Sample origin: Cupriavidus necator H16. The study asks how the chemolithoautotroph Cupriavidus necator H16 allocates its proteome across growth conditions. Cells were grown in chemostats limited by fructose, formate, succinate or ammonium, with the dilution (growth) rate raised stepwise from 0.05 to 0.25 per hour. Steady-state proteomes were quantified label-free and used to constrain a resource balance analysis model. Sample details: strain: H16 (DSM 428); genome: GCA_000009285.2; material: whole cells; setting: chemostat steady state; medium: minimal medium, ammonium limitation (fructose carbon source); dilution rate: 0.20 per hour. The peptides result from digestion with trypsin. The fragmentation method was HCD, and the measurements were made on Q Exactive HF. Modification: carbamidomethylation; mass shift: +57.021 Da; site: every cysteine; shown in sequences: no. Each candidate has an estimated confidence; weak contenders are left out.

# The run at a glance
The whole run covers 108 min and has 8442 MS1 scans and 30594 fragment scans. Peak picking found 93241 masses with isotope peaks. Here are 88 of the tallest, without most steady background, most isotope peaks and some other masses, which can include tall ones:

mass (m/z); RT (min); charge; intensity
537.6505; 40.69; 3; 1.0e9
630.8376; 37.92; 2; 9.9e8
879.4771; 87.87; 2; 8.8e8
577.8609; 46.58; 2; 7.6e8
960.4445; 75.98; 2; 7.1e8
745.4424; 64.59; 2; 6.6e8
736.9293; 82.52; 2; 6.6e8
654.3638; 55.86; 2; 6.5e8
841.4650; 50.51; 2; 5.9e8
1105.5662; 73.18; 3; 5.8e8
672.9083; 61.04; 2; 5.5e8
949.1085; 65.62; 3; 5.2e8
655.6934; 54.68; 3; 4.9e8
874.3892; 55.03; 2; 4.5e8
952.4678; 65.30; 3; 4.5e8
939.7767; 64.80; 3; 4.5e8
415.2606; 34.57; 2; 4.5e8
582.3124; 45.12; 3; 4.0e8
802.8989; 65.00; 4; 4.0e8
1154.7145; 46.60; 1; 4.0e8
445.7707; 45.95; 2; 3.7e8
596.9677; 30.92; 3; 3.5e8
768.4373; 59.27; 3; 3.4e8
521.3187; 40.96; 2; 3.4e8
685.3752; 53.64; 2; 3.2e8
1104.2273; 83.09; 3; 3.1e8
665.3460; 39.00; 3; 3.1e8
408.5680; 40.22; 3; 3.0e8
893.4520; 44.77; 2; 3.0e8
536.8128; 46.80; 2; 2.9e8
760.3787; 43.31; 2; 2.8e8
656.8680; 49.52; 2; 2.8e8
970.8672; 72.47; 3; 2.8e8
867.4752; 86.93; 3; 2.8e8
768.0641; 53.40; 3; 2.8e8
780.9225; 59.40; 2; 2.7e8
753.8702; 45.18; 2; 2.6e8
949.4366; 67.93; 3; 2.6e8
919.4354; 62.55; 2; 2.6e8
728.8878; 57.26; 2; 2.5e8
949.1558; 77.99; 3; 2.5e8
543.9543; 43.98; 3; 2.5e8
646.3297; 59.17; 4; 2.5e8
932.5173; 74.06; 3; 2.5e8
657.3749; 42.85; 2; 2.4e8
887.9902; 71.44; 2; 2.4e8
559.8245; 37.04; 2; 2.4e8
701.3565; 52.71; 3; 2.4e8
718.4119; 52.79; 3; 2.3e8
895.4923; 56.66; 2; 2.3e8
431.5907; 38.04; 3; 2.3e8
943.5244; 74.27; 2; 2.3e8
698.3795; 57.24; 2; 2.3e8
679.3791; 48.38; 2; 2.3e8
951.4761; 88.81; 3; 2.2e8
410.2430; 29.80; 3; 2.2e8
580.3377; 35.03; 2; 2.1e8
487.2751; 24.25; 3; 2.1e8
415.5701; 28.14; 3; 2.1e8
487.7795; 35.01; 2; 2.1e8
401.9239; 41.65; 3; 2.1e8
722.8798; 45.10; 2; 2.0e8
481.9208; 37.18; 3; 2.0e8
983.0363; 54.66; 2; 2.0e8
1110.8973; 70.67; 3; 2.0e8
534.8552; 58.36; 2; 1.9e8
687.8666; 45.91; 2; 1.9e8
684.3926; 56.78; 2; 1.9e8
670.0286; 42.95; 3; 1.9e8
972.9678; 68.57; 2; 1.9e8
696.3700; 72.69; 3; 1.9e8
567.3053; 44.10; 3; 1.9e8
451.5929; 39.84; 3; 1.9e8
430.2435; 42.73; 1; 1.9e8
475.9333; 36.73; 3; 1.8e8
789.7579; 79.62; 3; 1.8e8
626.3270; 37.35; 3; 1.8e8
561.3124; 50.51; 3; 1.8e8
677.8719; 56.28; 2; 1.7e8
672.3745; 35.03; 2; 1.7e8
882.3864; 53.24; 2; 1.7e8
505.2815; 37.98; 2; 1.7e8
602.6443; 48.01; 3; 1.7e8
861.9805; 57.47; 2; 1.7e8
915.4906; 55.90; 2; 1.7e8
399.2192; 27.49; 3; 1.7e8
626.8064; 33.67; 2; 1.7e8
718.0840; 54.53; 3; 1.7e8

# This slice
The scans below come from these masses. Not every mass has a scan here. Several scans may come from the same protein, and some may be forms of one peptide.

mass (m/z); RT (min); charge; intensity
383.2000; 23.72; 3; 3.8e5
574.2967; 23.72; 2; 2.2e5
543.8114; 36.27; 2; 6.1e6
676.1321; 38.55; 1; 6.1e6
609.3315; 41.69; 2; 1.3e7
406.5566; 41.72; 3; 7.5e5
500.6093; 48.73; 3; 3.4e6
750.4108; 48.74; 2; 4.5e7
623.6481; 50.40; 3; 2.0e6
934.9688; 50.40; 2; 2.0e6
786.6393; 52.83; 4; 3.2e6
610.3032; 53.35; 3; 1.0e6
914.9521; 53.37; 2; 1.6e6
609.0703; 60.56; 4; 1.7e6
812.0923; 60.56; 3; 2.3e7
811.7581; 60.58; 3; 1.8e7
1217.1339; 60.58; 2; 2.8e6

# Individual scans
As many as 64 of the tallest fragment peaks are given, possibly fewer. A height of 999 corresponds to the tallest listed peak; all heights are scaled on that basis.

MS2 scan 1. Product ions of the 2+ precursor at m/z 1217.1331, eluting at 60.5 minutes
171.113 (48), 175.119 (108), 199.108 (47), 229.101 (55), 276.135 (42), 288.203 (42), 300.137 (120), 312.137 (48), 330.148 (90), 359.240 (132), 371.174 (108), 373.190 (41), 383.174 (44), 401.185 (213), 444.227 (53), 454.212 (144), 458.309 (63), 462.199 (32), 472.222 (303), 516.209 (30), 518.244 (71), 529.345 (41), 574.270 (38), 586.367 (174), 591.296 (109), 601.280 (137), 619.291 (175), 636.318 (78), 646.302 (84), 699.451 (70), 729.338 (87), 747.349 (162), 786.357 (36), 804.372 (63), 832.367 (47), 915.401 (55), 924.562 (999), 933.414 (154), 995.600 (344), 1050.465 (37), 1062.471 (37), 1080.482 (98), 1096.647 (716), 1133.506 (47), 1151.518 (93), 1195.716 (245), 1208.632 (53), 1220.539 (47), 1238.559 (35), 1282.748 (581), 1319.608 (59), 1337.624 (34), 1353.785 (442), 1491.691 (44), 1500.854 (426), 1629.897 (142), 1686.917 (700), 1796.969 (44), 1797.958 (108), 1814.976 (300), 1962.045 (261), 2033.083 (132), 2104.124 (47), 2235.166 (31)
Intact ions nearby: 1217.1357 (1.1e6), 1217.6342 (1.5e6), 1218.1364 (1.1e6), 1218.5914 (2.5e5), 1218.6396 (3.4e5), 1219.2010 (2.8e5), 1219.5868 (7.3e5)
What each peak is:
  175.119 y1
  288.203 y2
  359.240 y3
  458.309 y4
  529.345 y5
  586.367 y6
  699.451 y7
  924.562 y9
  995.600 y10
  1096.647 y11
  1195.716 y12
  1282.748 y13
  1353.785 y14
  1500.854 y15
  1629.897 y16
  1686.917 y17
  1814.976 y18
  1962.045 y19
  2033.083 y20
  2104.124 y21
  2235.166 y22
  199.108 b2
  330.148 b3
  401.185 b4
  472.222 b5
  619.291 b6
  747.349 b7
  804.372 b8
  933.414 b9
  1080.482 b10
  1151.518 b11
  1238.559 b12
  1337.624 b13
  1796.969 y18-18
  1797.958 y18-17
  312.137 b3-18
  383.174 b4-18
  454.212 b5-18
  601.280 b6-18
  729.338 b7-18
  786.357 b8-18
  915.401 b9-18
  1062.471 b10-18
  1133.506 b11-18
  1220.539 b12-18
  1319.608 b13-18
  1491.691 b15-18
  171.113 a2
  373.190 a4
  444.227 a5
  591.296 a6
  229.101 PM internal
  276.135 FQ internal
  300.137 PMA internal
  371.174 PMAA internal
  462.199 FQGE internal
  518.244 PMAAF internal
  646.302 PMAAFQ internal
Plausible peptides:
1. TPMAAFQGEFASVTAPQLGAVAIR 99%

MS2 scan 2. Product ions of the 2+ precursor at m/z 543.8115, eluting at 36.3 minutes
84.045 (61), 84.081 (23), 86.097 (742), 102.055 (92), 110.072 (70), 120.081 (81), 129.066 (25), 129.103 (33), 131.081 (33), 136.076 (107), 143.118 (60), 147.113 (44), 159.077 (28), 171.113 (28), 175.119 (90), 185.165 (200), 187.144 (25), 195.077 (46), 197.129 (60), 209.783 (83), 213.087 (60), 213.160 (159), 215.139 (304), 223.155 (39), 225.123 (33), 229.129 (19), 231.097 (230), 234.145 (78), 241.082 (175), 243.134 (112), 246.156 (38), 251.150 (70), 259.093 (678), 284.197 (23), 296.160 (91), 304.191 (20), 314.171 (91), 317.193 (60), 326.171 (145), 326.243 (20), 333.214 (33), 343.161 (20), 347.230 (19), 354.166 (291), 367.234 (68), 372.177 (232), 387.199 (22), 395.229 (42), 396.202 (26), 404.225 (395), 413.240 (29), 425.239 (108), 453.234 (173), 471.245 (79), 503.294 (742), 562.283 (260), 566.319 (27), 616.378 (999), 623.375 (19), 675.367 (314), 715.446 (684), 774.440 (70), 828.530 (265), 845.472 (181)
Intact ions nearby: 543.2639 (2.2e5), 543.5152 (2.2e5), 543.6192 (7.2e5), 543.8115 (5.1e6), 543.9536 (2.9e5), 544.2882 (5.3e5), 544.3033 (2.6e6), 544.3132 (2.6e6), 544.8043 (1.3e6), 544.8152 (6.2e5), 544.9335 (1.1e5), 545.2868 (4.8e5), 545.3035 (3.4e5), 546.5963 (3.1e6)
What each peak is:
  175.119 y1
  246.156 y2
  317.193 y3
  404.225 y4
  503.294 y5
  616.378 y6
  715.446 y7
  828.530 y8
  259.093 b2
  372.177 b3
  471.245 b4
  229.129 y2-17
  387.199 y4-17
  241.082 b2-18
  354.166 b3-18
  453.234 b4-18
  566.319 b5-18
  102.055 a1
  231.097 a2
  131.081 SA-28 internal
  159.077 SA internal
  185.165 IV-28 internal
  213.160 IV internal
  326.243 IVI internal
  84.045 imm(E-18)
  86.097 imm(L/I)
Plausible peptides:
1. EEIVIVSAAR 99%
Apparently also in the isolation window: EIAVLGGDVSK [z=2] - y1 147.113, y2 234.145, b2 243.134, b3 314.171, y3 333.214, b4 413.240, y6 562.283, y7 675.367, y8 774.440, y9 845.472

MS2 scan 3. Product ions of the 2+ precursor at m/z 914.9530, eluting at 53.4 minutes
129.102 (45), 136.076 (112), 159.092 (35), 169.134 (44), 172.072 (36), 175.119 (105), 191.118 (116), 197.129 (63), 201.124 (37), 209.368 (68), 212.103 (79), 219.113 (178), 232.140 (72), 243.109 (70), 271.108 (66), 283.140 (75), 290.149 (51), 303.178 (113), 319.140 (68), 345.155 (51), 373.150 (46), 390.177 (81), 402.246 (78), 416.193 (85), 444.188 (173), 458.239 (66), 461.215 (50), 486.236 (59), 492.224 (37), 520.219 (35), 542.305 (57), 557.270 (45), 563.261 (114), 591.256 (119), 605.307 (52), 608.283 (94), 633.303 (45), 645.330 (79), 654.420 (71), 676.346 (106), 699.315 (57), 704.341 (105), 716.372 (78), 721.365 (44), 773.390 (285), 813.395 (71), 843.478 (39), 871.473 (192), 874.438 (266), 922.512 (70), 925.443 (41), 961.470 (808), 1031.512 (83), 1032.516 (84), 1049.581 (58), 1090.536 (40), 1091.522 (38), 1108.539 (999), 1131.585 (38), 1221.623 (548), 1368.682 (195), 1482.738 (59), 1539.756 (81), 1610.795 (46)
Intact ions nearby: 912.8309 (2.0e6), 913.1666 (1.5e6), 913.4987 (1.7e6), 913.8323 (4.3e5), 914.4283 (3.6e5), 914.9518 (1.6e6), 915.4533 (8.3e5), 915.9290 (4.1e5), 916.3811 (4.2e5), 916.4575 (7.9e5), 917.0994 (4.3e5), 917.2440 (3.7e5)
What each peak is:
  175.119 y1
  232.140 y2
  303.178 y3
  402.246 y4
  645.330 y6
  716.372 y7
  773.390 y8
  874.438 y9
  961.470 y10
  1108.539 y11
  1221.623 y12
  1368.682 y13
  1482.738 y14
  1539.756 y15
  1610.795 y16
  219.113 b2
  290.149 b3
  461.215 b5
  608.283 b6
  721.365 b7
  1090.536 y11-18
  1091.522 y11-17
  444.188 b5-17
  591.256 b6-17
  704.341 b7-17
  191.118 a2
  172.072 GN internal
  243.109 AGN internal
  319.140 GNF internal
  390.177 FAGN internal
Plausible peptides:
1. AFAGNFLFSTGANEVAGR 99%

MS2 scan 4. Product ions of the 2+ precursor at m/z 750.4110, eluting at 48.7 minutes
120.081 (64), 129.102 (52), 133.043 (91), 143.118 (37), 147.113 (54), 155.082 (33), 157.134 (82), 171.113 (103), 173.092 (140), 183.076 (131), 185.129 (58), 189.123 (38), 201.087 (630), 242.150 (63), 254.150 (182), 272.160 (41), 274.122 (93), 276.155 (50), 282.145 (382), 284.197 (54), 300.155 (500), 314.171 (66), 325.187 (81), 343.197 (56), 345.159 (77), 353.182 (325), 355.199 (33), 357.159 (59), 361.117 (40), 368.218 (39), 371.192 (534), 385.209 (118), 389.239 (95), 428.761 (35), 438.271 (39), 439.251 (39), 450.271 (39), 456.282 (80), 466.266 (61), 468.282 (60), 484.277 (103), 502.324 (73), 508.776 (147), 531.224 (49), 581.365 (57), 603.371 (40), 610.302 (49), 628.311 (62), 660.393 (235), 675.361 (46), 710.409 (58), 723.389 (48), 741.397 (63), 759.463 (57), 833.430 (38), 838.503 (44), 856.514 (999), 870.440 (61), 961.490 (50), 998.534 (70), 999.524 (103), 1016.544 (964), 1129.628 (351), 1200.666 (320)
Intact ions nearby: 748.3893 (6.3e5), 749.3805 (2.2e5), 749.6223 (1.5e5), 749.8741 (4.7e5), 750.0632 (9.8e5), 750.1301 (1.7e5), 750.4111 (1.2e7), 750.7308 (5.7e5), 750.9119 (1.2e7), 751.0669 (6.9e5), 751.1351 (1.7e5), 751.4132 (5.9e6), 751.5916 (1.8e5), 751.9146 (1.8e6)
What each peak is:
  147.113 y1
  276.155 y2
  389.239 y3
  502.324 y4
  603.371 y5
  660.393 y6
  759.463 y7
  856.514 y8
  428.761 y8^2
  1016.544 y9
  508.776 y9^2
  1129.628 y10
  1200.666 y11
  201.087 b2
  300.155 b3
  371.192 b4
  484.277 b5
  129.102 y1-18
  838.503 y8-18
  998.534 y9-18
  999.524 y9-17
  183.076 b2-18
  282.145 b3-18
  353.182 b4-18
  466.266 b5-18
  173.092 a2
  272.160 a3
  343.197 a4
  456.282 a5
  143.118 AV-28 internal
  157.134 AI-28 internal
  171.113 AV internal
  185.129 AI internal
  242.150 AVA internal
  254.150 PVG internal
  274.122 IC internal
  284.197 VAI internal
  345.159 AIC internal
  355.199 PVGT internal
  357.159 CPV internal
  468.282 PVGTI internal
  581.365 PVGTIL internal
  133.043 imm(C(cam))
Plausible peptides:
1. EAVAICPVGTILEK 99%

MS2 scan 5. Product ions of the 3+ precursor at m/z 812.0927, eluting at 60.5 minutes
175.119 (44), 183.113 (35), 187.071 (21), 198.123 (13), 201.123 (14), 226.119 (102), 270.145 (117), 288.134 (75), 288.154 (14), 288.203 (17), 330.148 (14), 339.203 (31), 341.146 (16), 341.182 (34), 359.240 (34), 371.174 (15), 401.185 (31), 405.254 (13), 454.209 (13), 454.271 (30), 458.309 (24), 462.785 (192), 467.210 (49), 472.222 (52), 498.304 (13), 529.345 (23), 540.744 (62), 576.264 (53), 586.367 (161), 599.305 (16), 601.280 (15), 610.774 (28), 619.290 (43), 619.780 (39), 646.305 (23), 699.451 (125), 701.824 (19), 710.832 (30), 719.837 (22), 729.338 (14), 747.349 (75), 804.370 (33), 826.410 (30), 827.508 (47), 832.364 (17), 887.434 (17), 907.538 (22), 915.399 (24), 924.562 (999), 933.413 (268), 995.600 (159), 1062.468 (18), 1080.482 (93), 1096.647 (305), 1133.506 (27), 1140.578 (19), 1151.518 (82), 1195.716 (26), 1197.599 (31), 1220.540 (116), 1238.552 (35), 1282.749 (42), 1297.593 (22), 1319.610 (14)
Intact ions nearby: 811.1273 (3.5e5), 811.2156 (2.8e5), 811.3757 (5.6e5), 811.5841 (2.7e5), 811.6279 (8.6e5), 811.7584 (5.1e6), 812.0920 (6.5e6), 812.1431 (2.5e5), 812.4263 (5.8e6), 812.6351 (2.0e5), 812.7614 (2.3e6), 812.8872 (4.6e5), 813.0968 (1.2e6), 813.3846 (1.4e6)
What each peak is:
  175.119 y1
  288.203 y2
  359.240 y3
  458.309 y4
  529.345 y5
  586.367 y6
  699.451 y7
  827.508 y8
  924.562 y9
  462.785 y9^2
  995.600 y10
  498.304 y10^2
  1096.647 y11
  1195.716 y12
  1282.749 y13
  330.148 b3
  401.185 b4
  472.222 b5
  619.290 b6
  747.349 b7
  804.370 b8
  933.413 b9
  1080.482 b10
  1151.518 b11
  1238.552 b12
  907.538 y9-17
  454.271 y9-17^2
  454.209 b5-18
  601.280 b6-18
  729.338 b7-18
  915.399 b9-18
  1062.468 b10-18
  1133.506 b11-18
  1220.540 b12-18
  1319.610 b13-18
  183.113 VT-18 internal
  187.071 GE internal
  198.123 PQ-28 internal
  201.123 VT internal
  226.119 PQ internal
  270.145 TAP internal
  288.154 SVT internal
  339.203 PQL internal
  371.174 PMAA internal
  646.305 PMAAFQ internal
Plausible peptides:
1. TPMAAFQGEFASVTAPQLGAVAIR isolated at M+1 98%

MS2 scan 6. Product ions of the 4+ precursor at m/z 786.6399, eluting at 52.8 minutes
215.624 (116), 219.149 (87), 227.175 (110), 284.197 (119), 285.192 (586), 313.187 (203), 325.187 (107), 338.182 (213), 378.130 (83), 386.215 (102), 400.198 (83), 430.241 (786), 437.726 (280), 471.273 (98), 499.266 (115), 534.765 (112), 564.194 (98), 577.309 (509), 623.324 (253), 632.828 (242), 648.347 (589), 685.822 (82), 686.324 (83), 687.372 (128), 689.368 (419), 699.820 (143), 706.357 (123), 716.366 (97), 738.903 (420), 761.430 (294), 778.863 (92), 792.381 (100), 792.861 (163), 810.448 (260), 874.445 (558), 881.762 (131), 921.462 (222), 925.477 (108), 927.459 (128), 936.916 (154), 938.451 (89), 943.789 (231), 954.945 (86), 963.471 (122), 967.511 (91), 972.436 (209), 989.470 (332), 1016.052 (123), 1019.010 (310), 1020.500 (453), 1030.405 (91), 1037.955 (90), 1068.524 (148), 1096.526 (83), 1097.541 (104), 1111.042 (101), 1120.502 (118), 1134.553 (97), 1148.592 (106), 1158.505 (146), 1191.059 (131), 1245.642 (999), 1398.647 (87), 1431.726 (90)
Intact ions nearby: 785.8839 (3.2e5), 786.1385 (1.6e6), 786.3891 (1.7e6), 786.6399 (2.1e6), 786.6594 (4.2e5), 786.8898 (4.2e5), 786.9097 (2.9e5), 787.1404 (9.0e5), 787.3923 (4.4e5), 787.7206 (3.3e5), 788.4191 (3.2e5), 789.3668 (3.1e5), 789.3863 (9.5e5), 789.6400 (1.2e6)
What each peak is:
  430.241 y4
  215.624 y4^2
  577.309 y5
  648.347 y6
  761.430 y7
  921.462 y8
  1148.592 y11
  1245.642 y12
  623.324 y12^2
  1431.726 y13
  716.366 y13^2
  1019.010 y19^2
  881.762 y24^3
  943.789 y25^3
  313.187 b4
  499.266 b5
  1111.042 b21^2
  1191.059 b22^2
  685.822 b13-17^2
  778.863 b15-17^2
  285.192 a4
  471.273 a5
  325.187 PGGL internal
  400.198 GGVW internal
  686.324 b13-17^2+i
Plausible peptides:
1. VGGVWGFCNKPGQVSHWPGGLCLAFPASR isolated at M+2 90%

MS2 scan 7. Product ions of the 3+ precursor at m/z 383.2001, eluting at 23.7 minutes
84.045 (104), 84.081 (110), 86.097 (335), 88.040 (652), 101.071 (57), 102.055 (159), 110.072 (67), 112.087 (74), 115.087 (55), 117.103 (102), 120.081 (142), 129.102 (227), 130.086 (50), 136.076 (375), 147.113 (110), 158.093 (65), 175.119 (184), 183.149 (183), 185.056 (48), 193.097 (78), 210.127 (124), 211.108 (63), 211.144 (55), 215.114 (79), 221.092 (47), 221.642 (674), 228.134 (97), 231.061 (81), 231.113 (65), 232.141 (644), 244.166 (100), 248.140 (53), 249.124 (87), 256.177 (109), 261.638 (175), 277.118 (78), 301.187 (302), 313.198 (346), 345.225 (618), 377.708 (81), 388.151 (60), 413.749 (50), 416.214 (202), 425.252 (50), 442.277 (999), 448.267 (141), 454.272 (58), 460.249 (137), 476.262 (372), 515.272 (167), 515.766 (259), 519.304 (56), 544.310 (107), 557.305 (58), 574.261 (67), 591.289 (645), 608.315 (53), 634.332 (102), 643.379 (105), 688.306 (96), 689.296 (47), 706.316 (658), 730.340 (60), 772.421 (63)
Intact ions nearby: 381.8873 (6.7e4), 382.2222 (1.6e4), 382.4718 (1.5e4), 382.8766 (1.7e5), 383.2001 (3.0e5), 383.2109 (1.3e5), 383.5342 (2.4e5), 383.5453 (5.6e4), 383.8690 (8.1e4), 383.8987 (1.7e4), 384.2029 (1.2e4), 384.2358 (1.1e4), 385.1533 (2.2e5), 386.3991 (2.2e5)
What each peak is:
  175.119 y1
  232.141 y2
  345.225 y3
  442.277 y4
  221.642 y4^2
  557.305 y5
  256.177 b2
  313.198 b3
  476.262 b4
  591.289 b5
  706.316 b6
  158.093 y1-17
  215.114 y2-17
  425.252 y4-17
  120.081 b2-17^2
  574.261 b5-17
  688.306 b6-18
  689.296 b6-17
  448.267 a4
  183.149 PI-28 internal
  193.097 GY-28 internal
  211.144 PI internal
  221.092 GY internal
  231.061 DD internal
  86.097 imm(L/I)
  88.040 imm(D)
  112.087 imm(R-17)
  136.076 imm(Y)
Plausible peptides:
1. RVGYDDPIGR 99%

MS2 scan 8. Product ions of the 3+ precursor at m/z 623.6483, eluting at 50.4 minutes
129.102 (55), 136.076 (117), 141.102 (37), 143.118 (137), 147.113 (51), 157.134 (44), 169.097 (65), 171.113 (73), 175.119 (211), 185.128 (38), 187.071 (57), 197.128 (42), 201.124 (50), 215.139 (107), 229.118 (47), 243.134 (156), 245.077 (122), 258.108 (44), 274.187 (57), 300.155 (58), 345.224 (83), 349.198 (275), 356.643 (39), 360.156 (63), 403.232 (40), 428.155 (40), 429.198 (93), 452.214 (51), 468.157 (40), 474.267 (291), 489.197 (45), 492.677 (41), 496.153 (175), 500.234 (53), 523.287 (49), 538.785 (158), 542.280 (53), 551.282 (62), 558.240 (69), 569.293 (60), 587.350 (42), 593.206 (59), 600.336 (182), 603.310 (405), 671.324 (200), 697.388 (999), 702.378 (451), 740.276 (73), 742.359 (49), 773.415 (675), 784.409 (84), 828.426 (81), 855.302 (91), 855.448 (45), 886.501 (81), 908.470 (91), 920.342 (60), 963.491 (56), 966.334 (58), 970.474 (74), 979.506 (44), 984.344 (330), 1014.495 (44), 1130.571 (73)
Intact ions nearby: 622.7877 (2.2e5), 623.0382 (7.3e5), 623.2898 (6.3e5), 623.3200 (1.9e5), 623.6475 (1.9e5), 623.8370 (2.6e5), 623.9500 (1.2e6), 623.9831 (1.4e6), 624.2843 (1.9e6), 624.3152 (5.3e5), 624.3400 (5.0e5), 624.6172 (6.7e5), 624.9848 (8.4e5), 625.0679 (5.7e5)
What each peak is:
  147.113 y1
  600.336 y5
  697.388 y6
  349.198 y6^2
  828.426 y7
  1014.495 y9
  243.134 b2
  542.280 b5
  671.324 b6
  784.409 b7
  855.448 b8
  970.474 b9
  129.102 y1-18
  215.139 a2
  258.108 AN[+0.9840]A internal
  300.155 IDA internal
  429.198 EIDA internal
  452.214 PPEQ internal
  551.282 PPEQV internal
Plausible peptides:
1. IEIDAELAN[+0.9840]AMPPEQVK 99%

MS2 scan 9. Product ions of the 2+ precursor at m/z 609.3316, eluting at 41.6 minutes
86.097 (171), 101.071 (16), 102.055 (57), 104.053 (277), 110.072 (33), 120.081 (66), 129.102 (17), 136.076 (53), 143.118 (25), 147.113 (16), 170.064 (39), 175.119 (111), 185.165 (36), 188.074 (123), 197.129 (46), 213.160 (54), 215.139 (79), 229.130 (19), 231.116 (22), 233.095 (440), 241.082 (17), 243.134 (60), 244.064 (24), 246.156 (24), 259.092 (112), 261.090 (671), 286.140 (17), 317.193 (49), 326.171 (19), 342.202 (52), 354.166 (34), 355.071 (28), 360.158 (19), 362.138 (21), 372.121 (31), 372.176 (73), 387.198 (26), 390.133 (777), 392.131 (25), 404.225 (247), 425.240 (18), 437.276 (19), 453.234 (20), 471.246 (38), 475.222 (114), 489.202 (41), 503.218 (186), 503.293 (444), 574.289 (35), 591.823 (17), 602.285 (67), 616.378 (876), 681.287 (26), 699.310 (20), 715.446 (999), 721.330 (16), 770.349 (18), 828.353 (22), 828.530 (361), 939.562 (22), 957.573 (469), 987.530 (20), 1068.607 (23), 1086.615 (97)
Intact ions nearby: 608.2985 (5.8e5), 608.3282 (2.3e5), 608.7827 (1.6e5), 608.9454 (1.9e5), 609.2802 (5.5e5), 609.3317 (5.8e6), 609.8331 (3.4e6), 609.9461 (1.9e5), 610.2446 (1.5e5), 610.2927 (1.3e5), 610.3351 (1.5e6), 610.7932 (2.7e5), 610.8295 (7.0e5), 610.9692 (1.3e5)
Compared with scan 2, this peptide measures about 131.04 Da heavier. Shared peaks include that scan's y1, y2, y3, y4, y5, y6, y7 and y8. Moved by the same mass: scan 2's b2 to 390.133 (b3 here), b3 to 503.218 (b4 here), b4 to 602.285 (b5 here).
What each peak is:
  175.119 y1
  246.156 y2
  317.193 y3
  404.225 y4
  503.293 y5
  616.378 y6
  715.446 y7
  828.530 y8
  957.573 y9
  1086.615 y10
  261.090 b2
  390.133 b3
  503.218 b4
  602.285 b5
  229.130 y2-17
  387.198 y4-17
  939.562 y9-18
  1068.607 y10-18
  372.121 b3-18
  233.095 a2
  362.138 a3
  475.222 a4
  574.289 a5
  185.165 IV-28 internal
  213.160 IV internal
  215.139 EI-28 internal
  241.082 EE-18 internal
  243.134 EI internal
  259.092 EE internal
  342.202 EIV internal
  354.166 EEI-18 internal
  372.176 EEI internal
  471.246 EEIV internal
  86.097 imm(L/I)
  102.055 imm(E)
  104.053 imm(M)
Plausible peptides:
1. MEEIVIVSAAR 99%

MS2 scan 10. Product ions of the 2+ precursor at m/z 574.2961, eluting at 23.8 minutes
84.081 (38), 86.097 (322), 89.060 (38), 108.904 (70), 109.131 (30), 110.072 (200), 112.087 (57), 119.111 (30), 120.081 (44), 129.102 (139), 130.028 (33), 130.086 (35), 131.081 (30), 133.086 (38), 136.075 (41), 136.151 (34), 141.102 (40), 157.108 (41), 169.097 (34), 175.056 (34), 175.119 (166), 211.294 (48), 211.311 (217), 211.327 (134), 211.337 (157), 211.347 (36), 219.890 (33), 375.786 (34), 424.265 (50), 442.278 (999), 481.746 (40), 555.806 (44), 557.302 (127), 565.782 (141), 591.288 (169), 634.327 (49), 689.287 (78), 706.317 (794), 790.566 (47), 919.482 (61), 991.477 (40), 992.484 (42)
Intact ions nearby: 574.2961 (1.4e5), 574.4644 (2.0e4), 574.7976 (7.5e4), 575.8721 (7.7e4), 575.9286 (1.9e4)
Same neutral mass as scan 7, at another charge and at about the same time. Shared peaks include that scan's b5, b6, y1, y4 and y5.
What each peak is:
  175.119 y1
  442.278 y4
  557.302 y5
  991.477 y9
  591.288 b5
  706.317 b6
  157.108 y1-18
  424.265 y4-18
  689.287 b6-17
  565.782 precursor-17^2
  86.097 imm(L/I)
  112.087 imm(R-17)
  136.075 imm(Y)
  992.484 y9+i
Plausible peptides:
1. RVGYDDPIGR 90%

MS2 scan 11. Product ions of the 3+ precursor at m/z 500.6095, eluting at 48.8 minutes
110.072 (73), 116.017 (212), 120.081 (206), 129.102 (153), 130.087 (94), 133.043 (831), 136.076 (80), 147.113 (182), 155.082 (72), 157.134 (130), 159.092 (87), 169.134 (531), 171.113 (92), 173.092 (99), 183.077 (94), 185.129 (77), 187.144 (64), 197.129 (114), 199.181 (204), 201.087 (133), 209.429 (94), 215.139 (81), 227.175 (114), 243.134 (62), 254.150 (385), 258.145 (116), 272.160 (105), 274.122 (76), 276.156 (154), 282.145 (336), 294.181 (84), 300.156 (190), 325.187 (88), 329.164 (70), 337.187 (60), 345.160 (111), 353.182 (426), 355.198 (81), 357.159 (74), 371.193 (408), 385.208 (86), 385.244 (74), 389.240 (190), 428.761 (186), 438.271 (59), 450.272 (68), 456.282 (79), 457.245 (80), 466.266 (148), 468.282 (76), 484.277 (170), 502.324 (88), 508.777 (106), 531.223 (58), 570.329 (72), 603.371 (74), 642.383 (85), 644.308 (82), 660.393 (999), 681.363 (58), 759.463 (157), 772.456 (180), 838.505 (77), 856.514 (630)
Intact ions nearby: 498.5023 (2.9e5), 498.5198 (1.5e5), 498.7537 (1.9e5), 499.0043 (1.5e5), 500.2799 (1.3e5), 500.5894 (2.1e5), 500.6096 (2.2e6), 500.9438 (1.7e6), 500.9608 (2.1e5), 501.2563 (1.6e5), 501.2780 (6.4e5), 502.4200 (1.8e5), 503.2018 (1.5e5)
Same neutral mass as scan 4, at another charge and at about the same time. Recurring here: that scan's y3, y4, y5, y6, y7, y8, y8^2 and y9^2.
What each peak is:
  147.113 y1
  276.156 y2
  389.240 y3
  502.324 y4
  603.371 y5
  660.393 y6
  759.463 y7
  856.514 y8
  428.761 y8^2
  508.777 y9^2
  201.087 b2
  300.156 b3
  371.193 b4
  484.277 b5
  644.308 b6
  129.102 y1-18
  130.087 y1-17
  258.145 y2-18
  642.383 y6-18
  838.505 y8-18
  183.077 b2-18
  282.145 b3-18
  353.182 b4-18
  466.266 b5-18
  173.092 a2
  272.160 a3
  456.282 a5
  157.134 AI-28 internal
  169.134 PV-28 internal
  171.113 AV internal
  185.129 AI internal
  187.144 TI-28 internal
  197.129 PV internal
  199.181 IL-28 internal
  215.139 TI internal
  227.175 IL internal
  243.134 LE internal
  254.150 PVG internal
  274.122 IC internal
  345.160 AIC internal
  355.198 PVGT internal
  357.159 CPV internal
  385.244 GTIL internal
  468.282 PVGTI internal
  133.043 imm(C(cam))
Plausible peptides:
1. EAVAICPVGTILEK 99%

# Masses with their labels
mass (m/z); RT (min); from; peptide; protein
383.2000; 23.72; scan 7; RVGYDDPIGR; hoxU
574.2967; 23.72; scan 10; RVGYDDPIGR; hoxU
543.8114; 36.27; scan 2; EEIVIVSAAR; Acetyl-CoA C-acyltransferase (Q0KF99)
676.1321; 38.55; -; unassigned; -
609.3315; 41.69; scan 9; MEEIVIVSAAR; Acetyl-CoA C-acyltransferase (Q0KF99)
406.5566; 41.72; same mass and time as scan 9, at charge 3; MEEIVIVSAAR; Acetyl-CoA C-acyltransferase (Q0KF99)
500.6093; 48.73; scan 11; EAVAICPVGTILEK; hoxU
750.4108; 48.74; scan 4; EAVAICPVGTILEK; hoxU
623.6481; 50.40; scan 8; IEIDAELAN[+0.9840]AMPPEQVK; hoxU
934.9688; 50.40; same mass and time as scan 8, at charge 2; IEIDAELAN[+0.9840]AMPPEQVK; hoxU
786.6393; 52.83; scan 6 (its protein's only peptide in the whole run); VGGVWGFCNKPGQVSHWPGGLCLAFPASR isolated at M+2; Peptidase M29 (Q0K7Y3) (rests on one peptide)
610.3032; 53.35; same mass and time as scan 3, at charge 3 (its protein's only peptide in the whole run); AFAGNFLFSTGANEVAGR; Peptidase M29 (Q0K7Y3) (rests on one peptide)
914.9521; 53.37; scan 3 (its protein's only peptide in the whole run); AFAGNFLFSTGANEVAGR; Peptidase M29 (Q0K7Y3) (rests on one peptide)
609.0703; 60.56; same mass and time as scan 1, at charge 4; TPMAAFQGEFASVTAPQLGAVAIR; Acetyl-CoA C-acyltransferase (Q0KF99)
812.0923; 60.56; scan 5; TPMAAFQGEFASVTAPQLGAVAIR isolated at M+1; Acetyl-CoA C-acyltransferase (Q0KF99)
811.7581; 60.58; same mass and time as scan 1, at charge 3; TPMAAFQGEFASVTAPQLGAVAIR; Acetyl-CoA C-acyltransferase (Q0KF99)
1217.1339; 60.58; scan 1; TPMAAFQGEFASVTAPQLGAVAIR; Acetyl-CoA C-acyltransferase (Q0KF99)

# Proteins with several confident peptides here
- Scans 1, 2, 5 and 9: 3 peptides of Acetyl-CoA C-acyltransferase (H16_A0170, Q0KF99). These scans cover residues 1-35 of its 392 residues.
- Scans 3 and 6: 2 peptides of Peptidase M29 (H16_A2810, Q0K7Y3). These scans cover residues 181-209 and 306-323 of its 356 residues.
- Scans 4, 7, 8, 10 and 11: 3 peptides of NAD-reducing hydrogenase HoxS subunit gamma (hoxU, P22318). These scans cover residues 176-216 of its 234 residues.